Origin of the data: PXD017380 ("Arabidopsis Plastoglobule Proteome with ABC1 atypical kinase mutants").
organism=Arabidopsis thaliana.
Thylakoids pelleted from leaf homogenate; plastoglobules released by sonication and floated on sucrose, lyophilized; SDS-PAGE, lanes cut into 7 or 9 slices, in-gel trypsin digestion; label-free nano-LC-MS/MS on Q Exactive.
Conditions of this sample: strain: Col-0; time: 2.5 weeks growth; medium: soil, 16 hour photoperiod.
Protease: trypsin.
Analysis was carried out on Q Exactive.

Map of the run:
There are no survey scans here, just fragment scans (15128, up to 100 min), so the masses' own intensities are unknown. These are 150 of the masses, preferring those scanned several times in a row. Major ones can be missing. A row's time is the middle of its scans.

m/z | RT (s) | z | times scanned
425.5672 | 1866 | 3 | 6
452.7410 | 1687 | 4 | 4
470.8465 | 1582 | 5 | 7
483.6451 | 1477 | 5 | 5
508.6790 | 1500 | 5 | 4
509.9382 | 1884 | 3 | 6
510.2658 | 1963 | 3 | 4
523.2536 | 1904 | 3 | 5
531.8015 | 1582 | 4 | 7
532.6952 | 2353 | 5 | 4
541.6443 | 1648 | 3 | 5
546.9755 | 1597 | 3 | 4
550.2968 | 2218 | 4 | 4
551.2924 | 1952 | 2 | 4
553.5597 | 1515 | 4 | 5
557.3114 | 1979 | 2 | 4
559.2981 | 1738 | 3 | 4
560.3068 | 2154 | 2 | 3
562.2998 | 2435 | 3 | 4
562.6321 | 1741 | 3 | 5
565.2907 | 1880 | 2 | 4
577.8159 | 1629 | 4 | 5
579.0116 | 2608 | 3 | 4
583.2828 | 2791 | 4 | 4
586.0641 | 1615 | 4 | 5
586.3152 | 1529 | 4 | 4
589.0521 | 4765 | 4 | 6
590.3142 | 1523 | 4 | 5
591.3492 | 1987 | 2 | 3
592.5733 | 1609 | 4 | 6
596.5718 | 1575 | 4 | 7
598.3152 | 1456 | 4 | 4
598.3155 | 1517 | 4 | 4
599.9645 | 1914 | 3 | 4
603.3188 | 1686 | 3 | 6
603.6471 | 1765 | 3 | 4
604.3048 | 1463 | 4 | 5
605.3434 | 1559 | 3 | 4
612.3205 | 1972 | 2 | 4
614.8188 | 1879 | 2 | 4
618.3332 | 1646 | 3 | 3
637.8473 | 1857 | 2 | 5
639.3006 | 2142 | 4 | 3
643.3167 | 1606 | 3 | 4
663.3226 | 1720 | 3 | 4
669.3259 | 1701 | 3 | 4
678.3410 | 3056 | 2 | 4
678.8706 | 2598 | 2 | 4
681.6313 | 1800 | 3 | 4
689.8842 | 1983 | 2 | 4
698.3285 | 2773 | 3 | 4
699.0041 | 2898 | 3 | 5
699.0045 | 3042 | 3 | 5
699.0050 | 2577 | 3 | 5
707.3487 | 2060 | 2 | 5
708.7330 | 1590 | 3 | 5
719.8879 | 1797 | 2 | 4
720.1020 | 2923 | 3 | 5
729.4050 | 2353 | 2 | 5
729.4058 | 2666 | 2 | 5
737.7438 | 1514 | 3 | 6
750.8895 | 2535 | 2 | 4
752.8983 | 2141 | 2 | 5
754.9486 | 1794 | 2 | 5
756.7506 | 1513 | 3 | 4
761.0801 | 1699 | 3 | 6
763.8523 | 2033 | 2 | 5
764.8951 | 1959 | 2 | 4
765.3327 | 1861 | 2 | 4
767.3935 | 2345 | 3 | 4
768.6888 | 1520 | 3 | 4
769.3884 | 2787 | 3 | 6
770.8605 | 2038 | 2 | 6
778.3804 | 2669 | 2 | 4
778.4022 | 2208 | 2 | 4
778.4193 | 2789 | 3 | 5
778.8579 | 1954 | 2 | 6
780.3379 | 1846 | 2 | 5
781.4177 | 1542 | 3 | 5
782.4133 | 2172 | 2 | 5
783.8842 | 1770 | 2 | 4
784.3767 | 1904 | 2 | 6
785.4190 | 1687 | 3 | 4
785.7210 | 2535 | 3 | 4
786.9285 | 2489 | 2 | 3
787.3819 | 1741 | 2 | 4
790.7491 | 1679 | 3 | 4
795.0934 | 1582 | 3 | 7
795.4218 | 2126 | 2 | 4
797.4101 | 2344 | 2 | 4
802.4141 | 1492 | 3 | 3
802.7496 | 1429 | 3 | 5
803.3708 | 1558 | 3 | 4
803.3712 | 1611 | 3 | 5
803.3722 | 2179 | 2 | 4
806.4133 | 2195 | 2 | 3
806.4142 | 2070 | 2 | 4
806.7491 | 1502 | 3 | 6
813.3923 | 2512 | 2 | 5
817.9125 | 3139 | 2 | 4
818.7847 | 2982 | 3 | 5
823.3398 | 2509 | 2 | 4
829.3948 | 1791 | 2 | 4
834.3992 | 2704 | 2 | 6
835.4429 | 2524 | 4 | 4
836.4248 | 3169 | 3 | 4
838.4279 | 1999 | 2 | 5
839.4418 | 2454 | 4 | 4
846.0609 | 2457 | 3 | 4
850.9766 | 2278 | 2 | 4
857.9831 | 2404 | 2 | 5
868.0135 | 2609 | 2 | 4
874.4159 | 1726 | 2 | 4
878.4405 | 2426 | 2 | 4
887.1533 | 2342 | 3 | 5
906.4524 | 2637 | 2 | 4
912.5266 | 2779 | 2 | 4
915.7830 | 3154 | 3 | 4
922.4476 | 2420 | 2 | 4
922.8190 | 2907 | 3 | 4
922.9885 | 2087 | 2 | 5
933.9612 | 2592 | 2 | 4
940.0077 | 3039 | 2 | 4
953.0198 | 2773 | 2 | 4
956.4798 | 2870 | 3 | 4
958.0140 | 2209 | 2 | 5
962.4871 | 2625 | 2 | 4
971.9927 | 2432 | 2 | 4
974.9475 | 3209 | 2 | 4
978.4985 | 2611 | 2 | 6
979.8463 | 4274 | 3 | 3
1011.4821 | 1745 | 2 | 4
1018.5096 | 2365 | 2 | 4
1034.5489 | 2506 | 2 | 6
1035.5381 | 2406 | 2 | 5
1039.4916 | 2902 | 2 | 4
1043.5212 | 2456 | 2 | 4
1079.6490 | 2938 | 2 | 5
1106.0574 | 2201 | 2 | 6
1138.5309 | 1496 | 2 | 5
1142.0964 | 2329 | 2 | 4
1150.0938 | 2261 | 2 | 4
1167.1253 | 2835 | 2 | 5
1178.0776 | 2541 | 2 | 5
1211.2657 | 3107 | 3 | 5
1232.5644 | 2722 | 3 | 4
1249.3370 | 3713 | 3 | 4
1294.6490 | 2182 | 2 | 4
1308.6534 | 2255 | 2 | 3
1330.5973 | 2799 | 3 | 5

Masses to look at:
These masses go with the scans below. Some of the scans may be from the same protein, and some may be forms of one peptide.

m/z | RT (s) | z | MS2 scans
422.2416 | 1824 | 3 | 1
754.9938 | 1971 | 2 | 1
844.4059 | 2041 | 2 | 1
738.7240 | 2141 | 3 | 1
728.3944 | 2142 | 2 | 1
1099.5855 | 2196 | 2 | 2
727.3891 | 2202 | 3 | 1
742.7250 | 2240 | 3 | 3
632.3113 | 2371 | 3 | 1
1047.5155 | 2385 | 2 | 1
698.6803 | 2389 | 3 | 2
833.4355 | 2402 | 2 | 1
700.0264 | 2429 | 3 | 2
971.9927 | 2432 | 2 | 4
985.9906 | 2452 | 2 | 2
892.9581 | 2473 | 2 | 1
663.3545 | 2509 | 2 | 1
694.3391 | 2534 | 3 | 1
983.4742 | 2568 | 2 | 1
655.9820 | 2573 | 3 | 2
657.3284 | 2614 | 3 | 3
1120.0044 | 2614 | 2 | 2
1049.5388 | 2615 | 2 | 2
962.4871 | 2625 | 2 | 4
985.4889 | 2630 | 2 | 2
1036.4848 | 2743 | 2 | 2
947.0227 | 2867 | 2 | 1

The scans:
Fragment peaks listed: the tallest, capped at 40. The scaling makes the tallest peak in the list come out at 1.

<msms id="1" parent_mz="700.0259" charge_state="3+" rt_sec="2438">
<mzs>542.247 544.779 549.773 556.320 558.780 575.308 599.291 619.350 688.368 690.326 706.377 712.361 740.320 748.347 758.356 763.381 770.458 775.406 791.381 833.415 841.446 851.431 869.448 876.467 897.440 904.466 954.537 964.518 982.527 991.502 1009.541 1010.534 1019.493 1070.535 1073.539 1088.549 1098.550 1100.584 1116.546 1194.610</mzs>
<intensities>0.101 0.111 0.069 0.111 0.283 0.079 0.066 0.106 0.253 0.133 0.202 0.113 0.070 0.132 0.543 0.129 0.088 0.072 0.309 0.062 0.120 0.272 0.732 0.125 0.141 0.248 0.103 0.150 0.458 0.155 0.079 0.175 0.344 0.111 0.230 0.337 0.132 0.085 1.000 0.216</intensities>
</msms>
What it could be:
  KFETLSYLPDLTDS(+27.99)ELAK: fairly confident, 85%
  other: doubtful, 15%
Matched peaks: y5 at 575.308; y6 at 690.326; y7 at 791.381; y8 at 904.466; y9 at 1019.493; y10 at 1116.546; y10²⁺ at 558.780; b5 at 619.350; b6 at 706.377; b7 at 869.448; b8 at 982.527; b10 at 1194.610; y10-H2O at 1098.550; y10-H2O²⁺ at 549.773; b6-H2O at 688.368; b7-H2O at 851.431; b8-H2O at 964.518; a7 at 841.446; a8 at 954.537; int. PDLTD at 542.247

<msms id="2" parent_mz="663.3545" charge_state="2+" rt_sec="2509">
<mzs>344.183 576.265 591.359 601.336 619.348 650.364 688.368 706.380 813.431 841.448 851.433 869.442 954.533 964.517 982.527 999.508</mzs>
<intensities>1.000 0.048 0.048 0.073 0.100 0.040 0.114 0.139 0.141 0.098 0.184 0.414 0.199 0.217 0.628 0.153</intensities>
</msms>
Compared with scan 1, the neutral mass is about 772.36 Da lighter. Shared peaks include that scan's b5, b6, b7 and b8. Shifted by that mass: that scan's y10 to 344.183 (y3 here).
What it could be:
  KFETLSYLPDL: fairly confident, 90%
Matched peaks: y3 at 344.183; b5 at 619.348; b6 at 706.380; b7 at 869.442; b8 at 982.527; b5-H2O at 601.336; b6-H2O at 688.368; b7-H2O at 851.433; b8-H2O at 964.517; a7 at 841.448; a8 at 954.533

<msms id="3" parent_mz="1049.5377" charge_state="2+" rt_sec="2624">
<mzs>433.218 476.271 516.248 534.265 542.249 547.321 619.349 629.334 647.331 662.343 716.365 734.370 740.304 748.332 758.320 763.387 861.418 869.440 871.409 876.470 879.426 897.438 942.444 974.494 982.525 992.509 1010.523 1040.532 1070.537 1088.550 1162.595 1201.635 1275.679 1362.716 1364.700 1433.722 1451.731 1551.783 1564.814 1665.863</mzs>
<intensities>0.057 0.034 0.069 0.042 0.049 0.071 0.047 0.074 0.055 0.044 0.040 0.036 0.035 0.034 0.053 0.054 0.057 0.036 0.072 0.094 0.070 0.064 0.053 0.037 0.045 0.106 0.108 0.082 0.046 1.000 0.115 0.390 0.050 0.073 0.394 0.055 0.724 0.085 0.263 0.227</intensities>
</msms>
What it could be:
  K(+27.99)FETLSYLPDLTDSELAK: leaning, 70%
  (+27.99)-KFETLSYLPDLTDSELAK: doubtful, 15%
Same sequence; the site is what is uncertain.
Matched peaks for the leading candidate: y6 at 662.343; y7 at 763.387; y8 at 876.470; y10 at 1088.550; y11 at 1201.635; y12 at 1364.700; y13 at 1451.731; y14 at 1564.814; y15 at 1665.863; b6 at 734.370; b7 at 897.438; b8 at 1010.523; y10-H2O at 1070.537; y13-H2O at 1433.722; b4-H2O at 516.248; b5-H2O at 629.334; b6-H2O at 716.365; b7-H2O at 879.426; b8-H2O at 992.509; a7 at 869.440; a8 at 982.525; parent-H2O²⁺ at 1040.532; int. PDLTD at 542.249

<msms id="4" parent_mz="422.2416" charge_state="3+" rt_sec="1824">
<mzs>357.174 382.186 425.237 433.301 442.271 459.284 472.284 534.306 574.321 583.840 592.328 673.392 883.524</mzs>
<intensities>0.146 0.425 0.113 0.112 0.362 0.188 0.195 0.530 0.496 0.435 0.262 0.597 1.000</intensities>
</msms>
What it could be:
  MIHPIVDQLAK: fairly confident, 90%
Matched peaks: y4 at 459.284; y5 at 574.321; y6 at 673.392; y8 at 883.524; y8²⁺ at 442.271; b3 at 382.186; b5 at 592.328; int. PIVD at 425.237

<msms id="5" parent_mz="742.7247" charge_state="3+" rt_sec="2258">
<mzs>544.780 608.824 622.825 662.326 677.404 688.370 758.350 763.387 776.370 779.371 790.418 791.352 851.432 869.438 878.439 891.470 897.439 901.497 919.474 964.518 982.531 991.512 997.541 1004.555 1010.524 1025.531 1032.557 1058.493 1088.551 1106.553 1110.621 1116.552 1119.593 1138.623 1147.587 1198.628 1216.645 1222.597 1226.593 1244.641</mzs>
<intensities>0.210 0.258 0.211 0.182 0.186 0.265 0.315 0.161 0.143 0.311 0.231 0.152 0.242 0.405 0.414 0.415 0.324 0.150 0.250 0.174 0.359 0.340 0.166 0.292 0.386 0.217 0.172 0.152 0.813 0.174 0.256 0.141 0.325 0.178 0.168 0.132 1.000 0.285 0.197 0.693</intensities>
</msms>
What it could be: no reliable match

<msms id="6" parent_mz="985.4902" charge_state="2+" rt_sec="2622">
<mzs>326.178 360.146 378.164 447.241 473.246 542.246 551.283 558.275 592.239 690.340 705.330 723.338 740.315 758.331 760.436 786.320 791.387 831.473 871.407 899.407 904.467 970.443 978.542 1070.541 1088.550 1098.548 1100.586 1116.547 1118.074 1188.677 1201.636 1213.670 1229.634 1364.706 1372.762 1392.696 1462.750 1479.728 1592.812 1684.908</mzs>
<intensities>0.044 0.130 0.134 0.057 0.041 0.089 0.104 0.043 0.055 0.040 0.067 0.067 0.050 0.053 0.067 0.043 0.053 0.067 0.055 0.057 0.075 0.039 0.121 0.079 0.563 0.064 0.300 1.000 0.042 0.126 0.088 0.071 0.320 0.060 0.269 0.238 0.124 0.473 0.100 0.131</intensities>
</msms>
Against scan 1, this peptide measures about 128.09 Da lighter. Recurring here: scan 1's y6, y7, y8 and y10.
What it could be:
  FETLSYLPDLTDS(+27.99)ELAK: leaning, 70%
  FETLSYLPDLT(+27.99)DSELAK: doubtful, 15%
  other: doubtful, 15%
Same sequence; the site is what is uncertain.
Matched peaks for the leading candidate: y6 at 690.340; y7 at 791.387; y8 at 904.467; y10 at 1116.547; y11 at 1229.634; y12 at 1392.696; y13 at 1479.728; y14 at 1592.812; b3 at 378.164; y5-NH3 at 558.275; b4-H2O at 473.246; b6-H2O at 723.338; int. PDLTD at 542.246

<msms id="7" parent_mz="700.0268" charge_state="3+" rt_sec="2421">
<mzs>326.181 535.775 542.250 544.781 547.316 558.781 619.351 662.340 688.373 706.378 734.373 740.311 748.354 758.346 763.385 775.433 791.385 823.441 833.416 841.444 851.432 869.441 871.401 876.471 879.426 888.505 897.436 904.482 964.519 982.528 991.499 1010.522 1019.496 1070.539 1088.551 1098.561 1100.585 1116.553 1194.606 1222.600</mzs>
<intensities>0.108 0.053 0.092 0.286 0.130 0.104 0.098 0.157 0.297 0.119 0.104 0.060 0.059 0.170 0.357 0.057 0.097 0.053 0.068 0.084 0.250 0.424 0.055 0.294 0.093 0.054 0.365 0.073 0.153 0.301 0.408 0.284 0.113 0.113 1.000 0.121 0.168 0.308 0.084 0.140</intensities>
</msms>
What it could be:
  KFETLS(+27.99)YLPDLTDSELAK: leaning, 65%
  other: doubtful, 35%
Matched peaks: y5 at 547.316; y6 at 662.340; y7 at 763.385; y8 at 876.471; y9 at 991.499; y10 at 1088.551; y10²⁺ at 544.781; b5 at 619.351; b6 at 734.373; b7 at 897.436; b8 at 1010.522; b10 at 1222.600; y10-H2O at 1070.539; y10-H2O²⁺ at 535.775; b7-H2O at 879.426; a6 at 706.378; a7 at 869.441; a8 at 982.528; a10 at 1194.606; int. PDLTD at 542.250

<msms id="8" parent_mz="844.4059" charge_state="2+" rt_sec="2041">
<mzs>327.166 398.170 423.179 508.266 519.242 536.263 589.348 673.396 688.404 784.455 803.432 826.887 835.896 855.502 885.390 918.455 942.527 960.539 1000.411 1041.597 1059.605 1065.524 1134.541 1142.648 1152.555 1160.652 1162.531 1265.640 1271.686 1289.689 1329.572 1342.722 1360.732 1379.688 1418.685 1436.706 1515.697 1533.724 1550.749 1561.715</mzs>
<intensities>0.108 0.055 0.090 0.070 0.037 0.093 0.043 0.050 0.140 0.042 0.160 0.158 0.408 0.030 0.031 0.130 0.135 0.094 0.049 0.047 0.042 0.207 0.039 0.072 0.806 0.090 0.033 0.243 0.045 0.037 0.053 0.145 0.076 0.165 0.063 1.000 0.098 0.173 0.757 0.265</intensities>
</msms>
What it could be:
  HNGNISFDDVTEIAR: confident, 99%
Matched peaks: y6 at 688.404; y7 at 803.432; y8 at 918.455; y9 at 1065.524; y10 at 1152.555; y11 at 1265.640; y12 at 1379.688; y13 at 1436.706; y14 at 1550.749; b4 at 423.179; b5 at 536.263; b8 at 885.390; b9 at 1000.411; b12 at 1329.572; y10-H2O at 1134.541; y13-H2O at 1418.685; y14-NH3 at 1533.724; a5 at 508.266; parent-NH3²⁺ at 835.896

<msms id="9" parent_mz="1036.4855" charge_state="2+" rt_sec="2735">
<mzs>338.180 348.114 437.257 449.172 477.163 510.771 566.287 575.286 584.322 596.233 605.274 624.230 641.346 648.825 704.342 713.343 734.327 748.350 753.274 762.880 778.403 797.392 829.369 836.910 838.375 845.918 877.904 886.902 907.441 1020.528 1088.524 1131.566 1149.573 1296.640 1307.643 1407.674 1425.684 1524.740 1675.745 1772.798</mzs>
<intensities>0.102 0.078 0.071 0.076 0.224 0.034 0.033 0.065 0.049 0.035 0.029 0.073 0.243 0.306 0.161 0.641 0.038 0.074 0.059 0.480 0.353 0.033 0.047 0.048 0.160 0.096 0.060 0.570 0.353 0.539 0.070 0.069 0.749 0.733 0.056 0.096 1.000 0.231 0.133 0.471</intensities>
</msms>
What it could be:
  WIPC(+47.98)VEFELEHGFVYR: fairly confident, 90%
Matched peaks: y2 at 338.180; y3 at 437.257; y4 at 584.322; y5 at 641.346; y6 at 778.403; y7 at 907.441; y8 at 1020.528; y8²⁺ at 510.771; y9 at 1149.573; y9²⁺ at 575.286; y10 at 1296.640; y10²⁺ at 648.825; y11 at 1425.684; y11²⁺ at 713.343; y12 at 1524.740; y12²⁺ at 762.880; y13 at 1675.745; y13²⁺ at 838.375; y14 at 1772.798; y14²⁺ at 886.902; y9-H2O at 1131.566; y9-H2O²⁺ at 566.287; y11-H2O at 1407.674; y11-H2O²⁺ at 704.342; y13-H2O²⁺ at 829.369; y14-H2O²⁺ at 877.904; int. PC(+47.98)VE at 477.163; int. PC(+47.98)VEFE at 753.274

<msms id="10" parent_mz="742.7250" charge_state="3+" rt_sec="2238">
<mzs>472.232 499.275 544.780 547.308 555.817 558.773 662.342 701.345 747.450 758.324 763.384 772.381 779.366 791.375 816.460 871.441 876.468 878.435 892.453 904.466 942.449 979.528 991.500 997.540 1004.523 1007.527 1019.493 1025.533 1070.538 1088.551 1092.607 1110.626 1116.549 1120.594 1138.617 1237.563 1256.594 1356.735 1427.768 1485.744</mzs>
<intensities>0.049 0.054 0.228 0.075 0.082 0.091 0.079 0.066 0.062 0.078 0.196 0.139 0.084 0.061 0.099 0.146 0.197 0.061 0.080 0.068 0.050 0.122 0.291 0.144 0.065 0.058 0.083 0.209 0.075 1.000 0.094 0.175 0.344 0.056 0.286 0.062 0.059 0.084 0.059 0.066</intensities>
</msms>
What it could be: unidentified

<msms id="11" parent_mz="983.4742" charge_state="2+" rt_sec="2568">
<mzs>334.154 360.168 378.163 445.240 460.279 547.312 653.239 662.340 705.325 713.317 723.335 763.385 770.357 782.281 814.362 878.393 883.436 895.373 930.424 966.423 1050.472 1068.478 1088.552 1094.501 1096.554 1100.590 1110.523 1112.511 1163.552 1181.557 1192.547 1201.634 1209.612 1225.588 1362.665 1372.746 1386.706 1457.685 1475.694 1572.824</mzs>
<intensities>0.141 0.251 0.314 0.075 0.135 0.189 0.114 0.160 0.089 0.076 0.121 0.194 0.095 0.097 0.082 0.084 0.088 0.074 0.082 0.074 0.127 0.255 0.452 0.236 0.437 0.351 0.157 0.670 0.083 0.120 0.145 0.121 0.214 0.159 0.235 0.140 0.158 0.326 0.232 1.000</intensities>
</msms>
What it could be:
  FETLSYLPDLTDSELAK with an aluminium ion in place of three protons (+23.958 Da) (unlocalised): fairly confident, 90%
Matched peaks: y4 at 460.279; y5 at 547.312; y6 at 662.340; y7 at 763.385; y10 at 1112.511; y11 at 1225.588; y13 at 1475.694; y10-H2O at 1094.501; y13-H2O at 1457.685; b6-H2O at 723.335; int. PD(+23.96)LTDS at 653.239

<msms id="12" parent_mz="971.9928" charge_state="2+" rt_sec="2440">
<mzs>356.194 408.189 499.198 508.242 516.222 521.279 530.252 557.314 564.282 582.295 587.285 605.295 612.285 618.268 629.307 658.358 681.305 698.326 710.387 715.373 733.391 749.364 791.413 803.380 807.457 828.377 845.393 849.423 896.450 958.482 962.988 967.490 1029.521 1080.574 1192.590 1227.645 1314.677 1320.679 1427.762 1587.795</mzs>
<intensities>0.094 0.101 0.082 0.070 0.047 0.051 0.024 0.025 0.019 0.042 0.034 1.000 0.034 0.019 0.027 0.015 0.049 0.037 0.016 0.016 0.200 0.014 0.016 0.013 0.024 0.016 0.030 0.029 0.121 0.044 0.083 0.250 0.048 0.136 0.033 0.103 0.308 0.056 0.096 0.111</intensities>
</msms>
What it could be:
  QVQC(+57.02)ISFIAYKPPSFTG: confident, 99%
Matched peaks: y5 at 508.242; y6 at 605.295; y7 at 733.391; y8 at 896.450; y9 at 967.490; y10 at 1080.574; y11 at 1227.645; y12 at 1314.677; y13 at 1427.762; y14 at 1587.795; b3 at 356.194; b4 at 516.222; b5 at 629.307; y6-H2O at 587.285; y7-H2O at 715.373; y15-H2O²⁺ at 849.423; b4-NH3 at 499.198; b5-NH3 at 612.285; b6-H2O at 698.326; b7-H2O at 845.393; b8-H2O at 958.482; b9-H2O at 1029.521; b10-H2O at 1192.590; b11-H2O at 1320.679; parent-H2O²⁺ at 962.988

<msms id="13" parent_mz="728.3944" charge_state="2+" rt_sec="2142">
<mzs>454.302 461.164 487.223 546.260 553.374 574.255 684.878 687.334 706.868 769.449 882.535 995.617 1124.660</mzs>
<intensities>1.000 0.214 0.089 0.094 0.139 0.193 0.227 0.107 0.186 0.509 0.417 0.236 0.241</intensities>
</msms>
What it could be:
  SPM(+15.99)ELISEVPPIK: confident, 99%
Matched peaks: y4 at 454.302; y5 at 553.374; y7 at 769.449; y8 at 882.535; y9 at 995.617; y10 at 1124.660; y12²⁺ at 684.878; b5 at 574.255; b6 at 687.334; a5 at 546.260; int. PM(+15.99)EL at 487.223

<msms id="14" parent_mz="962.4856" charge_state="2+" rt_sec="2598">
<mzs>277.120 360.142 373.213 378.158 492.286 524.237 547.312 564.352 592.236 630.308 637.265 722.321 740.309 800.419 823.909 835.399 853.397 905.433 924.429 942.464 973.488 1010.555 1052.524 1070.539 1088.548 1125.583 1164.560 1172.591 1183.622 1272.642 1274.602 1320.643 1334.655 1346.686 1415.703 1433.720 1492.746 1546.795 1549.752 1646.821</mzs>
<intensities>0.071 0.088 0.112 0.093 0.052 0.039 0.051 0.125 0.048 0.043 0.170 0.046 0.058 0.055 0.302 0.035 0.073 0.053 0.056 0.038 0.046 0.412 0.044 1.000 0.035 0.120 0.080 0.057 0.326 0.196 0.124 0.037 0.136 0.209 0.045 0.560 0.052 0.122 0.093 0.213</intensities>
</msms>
What it could be:
  FETLSYLPDLTD(-18.01)SELAK: tentative, 40%
  FETLSYLPD(-18.01)LTDSELAK: tentative, 40%
  FETLSYLPDLT(-18.01)DSELAK: doubtful, 10%
Same sequence; the site is what is uncertain.
Matched peaks for the leading candidate: y5 at 547.312; y9 at 973.488; y10 at 1070.539; y11 at 1183.622; y12 at 1346.686; y13 at 1433.720; y14 at 1546.795; b2 at 277.120; y10-H2O at 1052.524; y13-H2O at 1415.703; int. PDLTD(-18.01) at 524.237

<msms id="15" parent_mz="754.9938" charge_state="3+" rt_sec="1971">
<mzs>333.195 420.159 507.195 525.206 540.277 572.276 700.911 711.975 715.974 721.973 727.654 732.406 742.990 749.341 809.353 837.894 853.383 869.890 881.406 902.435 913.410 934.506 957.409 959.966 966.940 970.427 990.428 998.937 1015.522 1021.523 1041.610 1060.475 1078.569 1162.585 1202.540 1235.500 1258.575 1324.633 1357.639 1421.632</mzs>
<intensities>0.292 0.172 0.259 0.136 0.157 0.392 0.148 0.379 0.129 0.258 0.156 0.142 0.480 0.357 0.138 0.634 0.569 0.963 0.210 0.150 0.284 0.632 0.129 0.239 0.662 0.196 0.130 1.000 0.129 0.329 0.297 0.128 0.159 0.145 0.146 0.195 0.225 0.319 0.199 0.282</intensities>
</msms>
What it could be:
  EHGNSPGYYDGRYWTM(+15.99)WK: fairly confident, 90%
Matched peaks: y2 at 333.195; y8²⁺ at 572.276; y9 at 1258.575; y10 at 1421.632; y13²⁺ at 869.890; y14²⁺ at 913.410; y15²⁺ at 970.427; y16²⁺ at 998.937; b5 at 525.206; y5-H2O at 749.341; y8-CH4SO²⁺ at 540.277; y10-CH4SO at 1357.639; y13-CH4SO²⁺ at 837.894; y14-CH4SO²⁺ at 881.406; y16-CH4SO²⁺ at 966.940; y16-NH3²⁺ at 990.428; b4-H2O at 420.159; b5-H2O at 507.195

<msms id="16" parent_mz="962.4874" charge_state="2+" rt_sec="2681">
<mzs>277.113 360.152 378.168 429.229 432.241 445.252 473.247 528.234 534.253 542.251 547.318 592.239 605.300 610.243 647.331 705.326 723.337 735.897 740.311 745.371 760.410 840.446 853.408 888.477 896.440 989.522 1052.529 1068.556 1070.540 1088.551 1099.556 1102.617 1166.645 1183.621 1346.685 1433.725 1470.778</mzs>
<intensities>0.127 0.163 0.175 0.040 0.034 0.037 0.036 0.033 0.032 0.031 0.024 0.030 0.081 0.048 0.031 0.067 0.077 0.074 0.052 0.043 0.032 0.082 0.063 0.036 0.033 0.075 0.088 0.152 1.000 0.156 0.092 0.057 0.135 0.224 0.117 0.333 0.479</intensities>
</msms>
Compared with scan 11, the neutral mass is about 41.97 Da lighter. Recurring here: that scan's y5. Shifted by that mass: scan 11's y10 to 1070.540, y11 to 1183.621, y13 to 1433.725.
What it could be:
  FETLSYLPDLTD(-18.01)SELAK: leaning, 65%
  FETLSYLPDLT(-18.01)DSELAK: doubtful, 15%
  FETLSYLPDLTDS(-18.01)ELAK: doubtful, 5%
  other: doubtful, 15%
Same sequence; the site is what is uncertain.
Matched peaks for the leading candidate: y5 at 547.318; y7 at 745.371; y10 at 1070.540; y11 at 1183.621; y12 at 1346.685; y13 at 1433.725; b2 at 277.113; b3 at 378.168; y8-H2O at 840.446; y10-H2O at 1052.529; b3-H2O at 360.152; b4-H2O at 473.247; b6-H2O at 723.337

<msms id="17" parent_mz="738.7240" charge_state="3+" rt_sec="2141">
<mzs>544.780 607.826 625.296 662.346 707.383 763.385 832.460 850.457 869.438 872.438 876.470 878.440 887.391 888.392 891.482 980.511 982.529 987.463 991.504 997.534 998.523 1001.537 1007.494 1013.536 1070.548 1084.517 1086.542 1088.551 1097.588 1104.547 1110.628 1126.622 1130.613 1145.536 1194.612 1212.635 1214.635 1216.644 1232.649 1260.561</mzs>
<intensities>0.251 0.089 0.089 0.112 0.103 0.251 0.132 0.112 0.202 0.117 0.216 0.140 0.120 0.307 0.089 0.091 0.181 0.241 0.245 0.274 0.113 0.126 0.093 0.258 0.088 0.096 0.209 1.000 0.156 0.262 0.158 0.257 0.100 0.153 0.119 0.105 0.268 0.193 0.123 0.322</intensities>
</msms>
What it could be: unidentified

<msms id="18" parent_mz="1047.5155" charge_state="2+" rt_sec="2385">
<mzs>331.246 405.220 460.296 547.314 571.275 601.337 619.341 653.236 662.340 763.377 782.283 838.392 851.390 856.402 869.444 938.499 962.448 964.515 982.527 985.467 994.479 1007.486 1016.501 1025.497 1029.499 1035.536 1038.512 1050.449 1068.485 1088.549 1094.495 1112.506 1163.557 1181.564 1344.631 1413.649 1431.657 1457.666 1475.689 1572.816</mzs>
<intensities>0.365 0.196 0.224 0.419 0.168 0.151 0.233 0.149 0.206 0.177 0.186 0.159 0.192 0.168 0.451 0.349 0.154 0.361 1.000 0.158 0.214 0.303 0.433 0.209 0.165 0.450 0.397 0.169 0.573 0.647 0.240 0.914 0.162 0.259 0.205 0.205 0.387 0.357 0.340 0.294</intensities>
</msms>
What it could be:
  KFETLSYLPDLTDSELAK, carrying an aluminium ion in place of three protons (+23.958 Da) at an undetermined site: tentative, 40%
  other: tentative, 60%
Matched peaks: y5 at 547.314; y6 at 662.340; y7 at 763.377; y10 at 1112.506; y13 at 1475.689; b3 at 405.220; b5 at 619.341; b7 at 869.444; b8 at 982.527; y10-H2O at 1094.495; y13-H2O at 1457.666; b5-H2O at 601.337; b8-H2O at 964.515; parent-H2O²⁺ at 1038.512; int. PD(+23.96)LTDS at 653.236

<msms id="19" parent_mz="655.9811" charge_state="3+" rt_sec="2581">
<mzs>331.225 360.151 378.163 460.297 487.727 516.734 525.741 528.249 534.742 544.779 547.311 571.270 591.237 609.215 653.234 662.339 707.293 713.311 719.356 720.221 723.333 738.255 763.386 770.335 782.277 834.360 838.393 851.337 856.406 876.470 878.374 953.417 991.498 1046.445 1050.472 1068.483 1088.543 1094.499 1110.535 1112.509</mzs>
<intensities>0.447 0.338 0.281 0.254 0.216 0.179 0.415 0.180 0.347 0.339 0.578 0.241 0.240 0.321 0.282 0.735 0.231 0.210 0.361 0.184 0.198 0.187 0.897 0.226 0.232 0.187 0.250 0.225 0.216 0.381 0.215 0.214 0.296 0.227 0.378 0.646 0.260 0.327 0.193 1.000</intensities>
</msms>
Same neutral mass and time as scan 11, whose y5, y6, y7 and y10 are here too. So this is probably the same peptide, although on its own this scan gives no match.
What it could be: unassigned

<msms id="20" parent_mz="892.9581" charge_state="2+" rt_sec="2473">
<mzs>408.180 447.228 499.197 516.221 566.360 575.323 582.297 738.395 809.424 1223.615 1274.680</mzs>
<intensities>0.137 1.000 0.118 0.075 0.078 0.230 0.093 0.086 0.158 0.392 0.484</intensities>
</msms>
Against scan 12, this peptide measures about 158.07 Da lighter. Recurring here: scan 12's b4. Moved by the same mass: scan 12's y6 to 447.228 (y4 here), y7 to 575.323 (y5 here), y8 to 738.395 (y6 here), y9 to 809.424 (y7 here).
What it could be:
  QVQC(+57.02)ISFIAYKPPSF: fairly confident, 90%
Matched peaks: y4 at 447.228; y5 at 575.323; y6 at 738.395; y7 at 809.424; b4 at 516.221; b4-NH3 at 499.197

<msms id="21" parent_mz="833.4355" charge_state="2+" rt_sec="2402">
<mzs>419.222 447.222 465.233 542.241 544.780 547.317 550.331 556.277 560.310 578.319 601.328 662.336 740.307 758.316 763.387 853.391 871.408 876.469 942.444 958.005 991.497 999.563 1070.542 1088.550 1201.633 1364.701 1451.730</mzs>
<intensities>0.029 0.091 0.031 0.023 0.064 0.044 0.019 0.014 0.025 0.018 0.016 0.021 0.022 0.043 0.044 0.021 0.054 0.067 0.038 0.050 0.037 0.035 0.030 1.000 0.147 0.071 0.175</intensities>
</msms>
Compared with scan 11, the neutral mass is about 300.08 Da lighter. Shared peaks include that scan's y5, y6 and y7.
What it could be:
  TLSYLPDLTDSELAK: confident, 99%
Matched peaks: y5 at 547.317; y6 at 662.336; y7 at 763.387; y8 at 876.469; y9 at 991.497; y10 at 1088.550; y10²⁺ at 544.780; y11 at 1201.633; y11²⁺ at 601.328; y12 at 1364.701; y13 at 1451.730; b4 at 465.233; b5 at 578.319; y10-H2O at 1070.542; b4-H2O at 447.222; b5-H2O at 560.310

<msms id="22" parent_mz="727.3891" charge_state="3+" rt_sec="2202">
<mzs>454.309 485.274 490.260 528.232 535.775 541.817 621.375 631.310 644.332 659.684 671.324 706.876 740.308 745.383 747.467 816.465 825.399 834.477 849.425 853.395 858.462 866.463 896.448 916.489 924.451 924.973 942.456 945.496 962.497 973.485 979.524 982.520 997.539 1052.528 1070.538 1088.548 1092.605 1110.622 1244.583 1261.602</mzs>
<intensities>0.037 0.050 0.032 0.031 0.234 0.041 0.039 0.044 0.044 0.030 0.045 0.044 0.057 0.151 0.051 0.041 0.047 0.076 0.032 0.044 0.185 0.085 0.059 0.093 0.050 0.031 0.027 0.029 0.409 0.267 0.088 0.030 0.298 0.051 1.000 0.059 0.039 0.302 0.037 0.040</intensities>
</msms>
What it could be:
  KKFETLSYLPDLTD(-18.01)SELAK: doubtful, 25%
  KKFETLSYLPDLTDS(-18.01)ELAK: doubtful, 10%
  other: leaning, 65%
Same sequence; the site is what is uncertain.
Matched peaks for the leading candidate: y6 at 644.332; y7 at 745.383; y8 at 858.462; y9 at 973.485; y10 at 1070.538; y10²⁺ at 535.775; y17²⁺ at 962.497; b7 at 834.477; b8 at 997.539; b9 at 1110.622; y10-H2O at 1052.528; b7-H2O at 816.465; b8-H2O at 979.524; b8-H2O²⁺ at 490.260; b9-H2O at 1092.605

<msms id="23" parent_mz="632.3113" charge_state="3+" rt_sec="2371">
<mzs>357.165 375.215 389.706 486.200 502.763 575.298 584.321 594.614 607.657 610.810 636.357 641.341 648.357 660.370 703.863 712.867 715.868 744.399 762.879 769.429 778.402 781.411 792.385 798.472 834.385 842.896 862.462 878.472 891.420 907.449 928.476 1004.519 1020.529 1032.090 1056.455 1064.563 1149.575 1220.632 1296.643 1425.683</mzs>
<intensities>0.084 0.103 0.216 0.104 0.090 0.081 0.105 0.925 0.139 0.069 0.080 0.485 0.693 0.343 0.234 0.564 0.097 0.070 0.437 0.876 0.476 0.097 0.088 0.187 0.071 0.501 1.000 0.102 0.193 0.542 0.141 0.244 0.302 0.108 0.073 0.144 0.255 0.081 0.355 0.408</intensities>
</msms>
Against scan 9, the neutral mass is about 177.04 Da lighter. The peaks in common include that scan's y5, y6, y7, y8, y9, y10, y11 and y12²⁺.
What it could be:
  IPC(+57.02)VEFELEHGFVYR: confident, 99%
Matched peaks: y4 at 584.321; y5 at 641.341; y6 at 778.402; y6²⁺ at 389.706; y7 at 907.449; y8 at 1020.529; y9 at 1149.575; y10 at 1296.643; y11 at 1425.683; y12²⁺ at 762.879; y13²⁺ at 842.896; y14²⁺ at 891.420; y14³⁺ at 594.614; y13-NH3²⁺ at 834.385; int. PC(+57.02)VE at 486.200

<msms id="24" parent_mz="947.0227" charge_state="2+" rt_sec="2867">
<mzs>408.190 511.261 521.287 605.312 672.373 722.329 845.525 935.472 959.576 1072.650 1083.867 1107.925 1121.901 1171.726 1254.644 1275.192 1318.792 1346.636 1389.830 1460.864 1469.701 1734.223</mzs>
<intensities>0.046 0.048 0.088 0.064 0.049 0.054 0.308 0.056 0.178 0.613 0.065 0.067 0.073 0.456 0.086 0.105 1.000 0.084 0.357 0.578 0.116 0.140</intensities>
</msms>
What it could be:
  GEVM(+15.99)AAFVLNPLLYALR: fairly confident, 90%
Matched peaks: y7 at 845.525; y8 at 959.576; y9 at 1072.650; y10 at 1171.726; y11 at 1318.792; y12 at 1389.830; y13 at 1460.864; b7 at 722.329

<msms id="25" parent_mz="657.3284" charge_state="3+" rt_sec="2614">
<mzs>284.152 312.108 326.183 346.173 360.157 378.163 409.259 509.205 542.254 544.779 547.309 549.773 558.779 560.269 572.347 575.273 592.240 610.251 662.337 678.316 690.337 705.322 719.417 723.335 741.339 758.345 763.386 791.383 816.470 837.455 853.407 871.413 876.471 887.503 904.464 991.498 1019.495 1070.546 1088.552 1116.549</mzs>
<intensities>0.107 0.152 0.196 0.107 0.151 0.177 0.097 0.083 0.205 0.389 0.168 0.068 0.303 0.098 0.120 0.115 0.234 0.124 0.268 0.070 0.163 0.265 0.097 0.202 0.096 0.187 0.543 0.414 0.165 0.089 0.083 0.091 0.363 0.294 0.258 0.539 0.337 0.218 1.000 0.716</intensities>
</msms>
Compared with scan 1, the neutral mass is about 128.09 Da lighter. The peaks in common include scan 1's y7, y8, y9, y10 and y10²⁺. Shifted by that mass: that scan's b7 to 741.339 (b6 here).
What it could be:
  FETLSYLPDLT(+27.99)DSELAK: tentative, 50%
  other: tentative, 50%
Matched peaks: y5 at 547.309; y6 at 662.337; y7 at 791.383; y8 at 904.464; y9 at 1019.495; y10 at 1116.549; y10²⁺ at 558.779; b3 at 378.163; b6 at 741.339; y10-H2O²⁺ at 549.773; b3-H2O at 360.157; b5-H2O at 560.269; b6-H2O at 723.335

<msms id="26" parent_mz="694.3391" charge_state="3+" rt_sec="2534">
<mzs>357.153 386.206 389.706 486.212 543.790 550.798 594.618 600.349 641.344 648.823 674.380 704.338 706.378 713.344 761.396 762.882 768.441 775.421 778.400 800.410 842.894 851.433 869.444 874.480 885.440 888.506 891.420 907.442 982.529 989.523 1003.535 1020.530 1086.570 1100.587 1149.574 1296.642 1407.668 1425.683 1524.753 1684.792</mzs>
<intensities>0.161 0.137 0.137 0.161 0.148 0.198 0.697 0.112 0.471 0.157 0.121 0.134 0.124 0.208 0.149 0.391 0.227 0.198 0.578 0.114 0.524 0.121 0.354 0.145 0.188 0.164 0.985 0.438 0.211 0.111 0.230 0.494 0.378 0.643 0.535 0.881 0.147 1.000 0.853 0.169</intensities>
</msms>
Compared with scan 9, the neutral mass is about 9.04 Da heavier. Shared peaks include scan 9's y8, y9, y10, y10²⁺, y11, y11²⁺, y12 and y12²⁺. Moved by the same mass, divided by the ion's charge: scan 9's y13 to 1684.792, y13²⁺ to 842.894, y14²⁺ to 891.420.
What it could be:
  WIPC(+57.02)VEFELEHGFVYR: confident, 99%
Matched peaks: y5 at 641.344; y6 at 778.400; y6²⁺ at 389.706; y7 at 907.442; y8 at 1020.530; y9 at 1149.574; y10 at 1296.642; y10²⁺ at 648.823; y11 at 1425.683; y11²⁺ at 713.344; y12 at 1524.753; y12²⁺ at 762.882; y13 at 1684.792; y13²⁺ at 842.894; y14²⁺ at 891.420; y14³⁺ at 594.618; y11-H2O at 1407.668; y11-H2O²⁺ at 704.338
Apparently also in the isolation window: KFETLSYLPDLTDVELAK, 3+, precursor 694.71. Ions: b6 at 706.378; y7 at 775.421; b7 at 869.444; y8 at 888.506; b8 at 982.529; y9 at 1003.535; y10 at 1100.587

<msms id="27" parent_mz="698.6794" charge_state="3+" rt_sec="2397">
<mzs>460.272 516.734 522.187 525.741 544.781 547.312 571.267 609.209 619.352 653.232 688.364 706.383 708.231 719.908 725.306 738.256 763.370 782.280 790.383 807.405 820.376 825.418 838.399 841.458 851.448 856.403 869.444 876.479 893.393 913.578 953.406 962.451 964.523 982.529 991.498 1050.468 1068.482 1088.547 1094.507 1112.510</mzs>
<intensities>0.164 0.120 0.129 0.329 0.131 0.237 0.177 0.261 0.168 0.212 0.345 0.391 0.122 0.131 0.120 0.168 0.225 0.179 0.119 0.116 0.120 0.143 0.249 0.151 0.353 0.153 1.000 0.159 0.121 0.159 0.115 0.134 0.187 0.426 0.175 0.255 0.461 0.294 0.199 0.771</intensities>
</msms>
What it could be: unidentified

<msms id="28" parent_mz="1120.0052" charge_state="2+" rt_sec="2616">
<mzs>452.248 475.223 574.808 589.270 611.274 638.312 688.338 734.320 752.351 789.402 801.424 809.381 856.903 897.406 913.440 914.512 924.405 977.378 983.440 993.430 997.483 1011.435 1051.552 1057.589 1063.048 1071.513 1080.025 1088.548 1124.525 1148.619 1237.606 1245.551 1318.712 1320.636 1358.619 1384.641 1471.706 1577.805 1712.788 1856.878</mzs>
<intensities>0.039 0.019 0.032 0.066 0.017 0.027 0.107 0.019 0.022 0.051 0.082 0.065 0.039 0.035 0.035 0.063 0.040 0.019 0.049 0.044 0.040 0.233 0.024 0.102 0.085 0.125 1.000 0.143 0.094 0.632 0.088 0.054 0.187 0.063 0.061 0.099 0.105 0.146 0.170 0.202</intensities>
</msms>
What it could be: unassigned
Several fragments fit a peptide of similar m/z: DLGINDEVM(+15.99)LLSDGNGEFTGK, 2+, precursor 1120.53. Ions: y4 at 452.248; y6 at 638.312; y8 at 809.381; y9 at 924.405; y10 at 1011.435; y11 at 1124.525; y12 at 1237.606; y13 at 1384.641

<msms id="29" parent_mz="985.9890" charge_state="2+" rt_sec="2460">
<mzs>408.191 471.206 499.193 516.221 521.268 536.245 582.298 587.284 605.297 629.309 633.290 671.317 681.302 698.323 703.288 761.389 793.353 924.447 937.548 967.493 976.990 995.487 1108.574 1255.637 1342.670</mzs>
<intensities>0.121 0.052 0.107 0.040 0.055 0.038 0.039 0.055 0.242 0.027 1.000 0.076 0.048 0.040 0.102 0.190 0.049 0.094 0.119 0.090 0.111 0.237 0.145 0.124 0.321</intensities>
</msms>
Against scan 12, the neutral mass is about 27.99 Da heavier. The peaks in common include that scan's b4 and b5. Moved by the same mass: that scan's y6 to 633.290, y7 to 761.389, y8 to 924.447, y9 to 995.487, y10 to 1108.574.
What it could be:
  QVQC(+57.02)ISFIAYKPPS(+27.99)FTG: tentative, 55%
  QVQC(+57.02)ISFIAYKPPSFT(+27.99)G: doubtful, 30%
  other: doubtful, 15%
Same sequence; the site is what is uncertain.
Matched peaks for the leading candidate: y6 at 633.290; y7 at 761.389; y8 at 924.447; y9 at 995.487; y10 at 1108.574; y11 at 1255.637; y12 at 1342.670; b4 at 516.221; b5 at 629.309; b4-NH3 at 499.193; b6-H2O at 698.323; parent-H2O²⁺ at 976.990

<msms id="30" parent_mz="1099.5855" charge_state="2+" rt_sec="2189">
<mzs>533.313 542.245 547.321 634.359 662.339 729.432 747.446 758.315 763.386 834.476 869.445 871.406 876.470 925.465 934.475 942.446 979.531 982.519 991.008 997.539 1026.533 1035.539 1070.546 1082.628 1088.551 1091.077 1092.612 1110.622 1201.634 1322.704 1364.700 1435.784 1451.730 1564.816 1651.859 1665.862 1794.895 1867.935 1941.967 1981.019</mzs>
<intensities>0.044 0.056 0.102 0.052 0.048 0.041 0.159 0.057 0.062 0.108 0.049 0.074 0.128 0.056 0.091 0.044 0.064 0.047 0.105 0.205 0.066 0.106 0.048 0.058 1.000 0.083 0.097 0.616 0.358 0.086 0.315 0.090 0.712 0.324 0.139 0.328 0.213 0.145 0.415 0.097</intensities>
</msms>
Against scan 21, the neutral mass is about 532.30 Da heavier. Recurring here: scan 21's y6, y7, y8, y10, y11, y12 and y13. Shifted by that mass: that scan's b4 to 997.539 (b8 here), b5 to 1110.622 (b9 here).
What it could be:
  KKFETLSYLPDLTDSELAK: confident, 99%
Matched peaks: y6 at 662.339; y7 at 763.386; y8 at 876.470; y10 at 1088.551; y11 at 1201.634; y12 at 1364.700; y13 at 1451.730; y14 at 1564.816; y15 at 1665.862; y16 at 1794.895; y17 at 1941.967; y18²⁺ at 1035.539; b4 at 533.313; b5 at 634.359; b6 at 747.446; b7 at 834.476; b8 at 997.539; b9 at 1110.622; b11 at 1322.704; b12 at 1435.784; b14 at 1651.859; b16 at 1867.935; b16²⁺ at 934.475; b17 at 1981.019; b17²⁺ at 991.008; b18²⁺ at 1026.533; y10-H2O at 1070.546; b6-H2O at 729.432; b8-H2O at 979.531; b9-H2O at 1092.612; b16-H2O²⁺ at 925.465; a9 at 1082.628; parent-NH3²⁺ at 1091.077; int. PDLTD at 542.245

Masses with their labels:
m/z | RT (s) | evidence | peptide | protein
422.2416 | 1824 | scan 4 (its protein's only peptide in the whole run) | MIHPIVDQLAK | At3g15360 (rests on one peptide)
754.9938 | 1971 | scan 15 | EHGNSPGYYDGRYWTM(+15.99)WK | RBCS-1A
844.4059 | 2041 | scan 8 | HNGNISFDDVTEIAR | RPL12B (or a close relative)
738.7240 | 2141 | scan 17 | unassigned | -
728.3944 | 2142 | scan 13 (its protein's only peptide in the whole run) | SPM(+15.99)ELISEVPPIK | At3g03070 (rests on one peptide)
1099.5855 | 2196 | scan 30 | KKFETLSYLPDLTDSELAK | RBCS-1A
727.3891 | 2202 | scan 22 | KKFETLSYLPDLTD(-18.01)SELAK (only a guess) | RBCS-1A, if the peptide is right
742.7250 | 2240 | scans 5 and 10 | unassigned | -
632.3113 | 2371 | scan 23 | IPC(+57.02)VEFELEHGFVYR | RBCS-1A (or a close relative)
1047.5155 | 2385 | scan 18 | KFETLSYLPDLTDSELAK + an aluminium ion in place of three protons (+23.958 Da) (site open) (only a guess) | RBCS-1A, if the peptide is right
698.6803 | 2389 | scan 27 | unassigned | -
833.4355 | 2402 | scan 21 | TLSYLPDLTDSELAK | RBCS-1A
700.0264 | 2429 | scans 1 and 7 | KFETLSYLPDLTDS(+27.99)ELAK | RBCS-1A
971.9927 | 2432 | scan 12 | QVQC(+57.02)ISFIAYKPPSFTG | RBCS-1A
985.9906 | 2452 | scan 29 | QVQC(+57.02)ISFIAYKPPS(+27.99)FTG (site uncertain) | RBCS-1A
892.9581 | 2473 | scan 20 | QVQC(+57.02)ISFIAYKPPSF | RBCS-1A (or a close relative)
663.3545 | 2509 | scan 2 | KFETLSYLPDL | RBCS-1A (or a close relative)
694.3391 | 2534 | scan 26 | WIPC(+57.02)VEFELEHGFVYR | RBCS-1A (or a close relative)
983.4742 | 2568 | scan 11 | FETLSYLPDLTDSELAK + an aluminium ion in place of three protons (+23.958 Da) (site open) | RBCS-1A
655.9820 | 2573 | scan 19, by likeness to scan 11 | FETLSYLPDLTDSELAK with an aluminium ion in place of three protons (+23.958 Da) (unlocalised) | RBCS-1A
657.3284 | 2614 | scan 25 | FETLSYLPDLT(+27.99)DSELAK (uncertain) | RBCS-1A, if the peptide is right
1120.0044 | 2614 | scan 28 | unassigned | -
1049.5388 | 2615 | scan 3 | K(+27.99)FETLSYLPDLTDSELAK (site uncertain) | RBCS-1A
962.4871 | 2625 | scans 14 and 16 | FETLSYLPDLTD(-18.01)SELAK (site uncertain) | RBCS-1A
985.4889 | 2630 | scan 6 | FETLSYLPDLTDS(+27.99)ELAK (site uncertain) | RBCS-1A
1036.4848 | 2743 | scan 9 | WIPC(+47.98)VEFELEHGFVYR | RBCS-1A (or a close relative)
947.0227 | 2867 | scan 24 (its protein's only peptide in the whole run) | GEVM(+15.99)AAFVLNPLLYALR | Sulfate adenylyltransferase subunit (A0A654G2Q8) (rests on one peptide)

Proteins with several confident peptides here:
- Scans 1, 2, 3, 6, 9, 11, 12, 14, 15, 16, 20, 21, 23, 26, 29 and 30: 10 peptides of Ribulose bisphosphate carboxylase small subunit 1A, chloroplastic (RBCS-1A, P10795). These scans cover residues 65-83, 93-126 and 164-180 of its 180 residues. 4 of the peptides could also come from a close relative. Scans 7, 18, 22 and 25 may belong here too.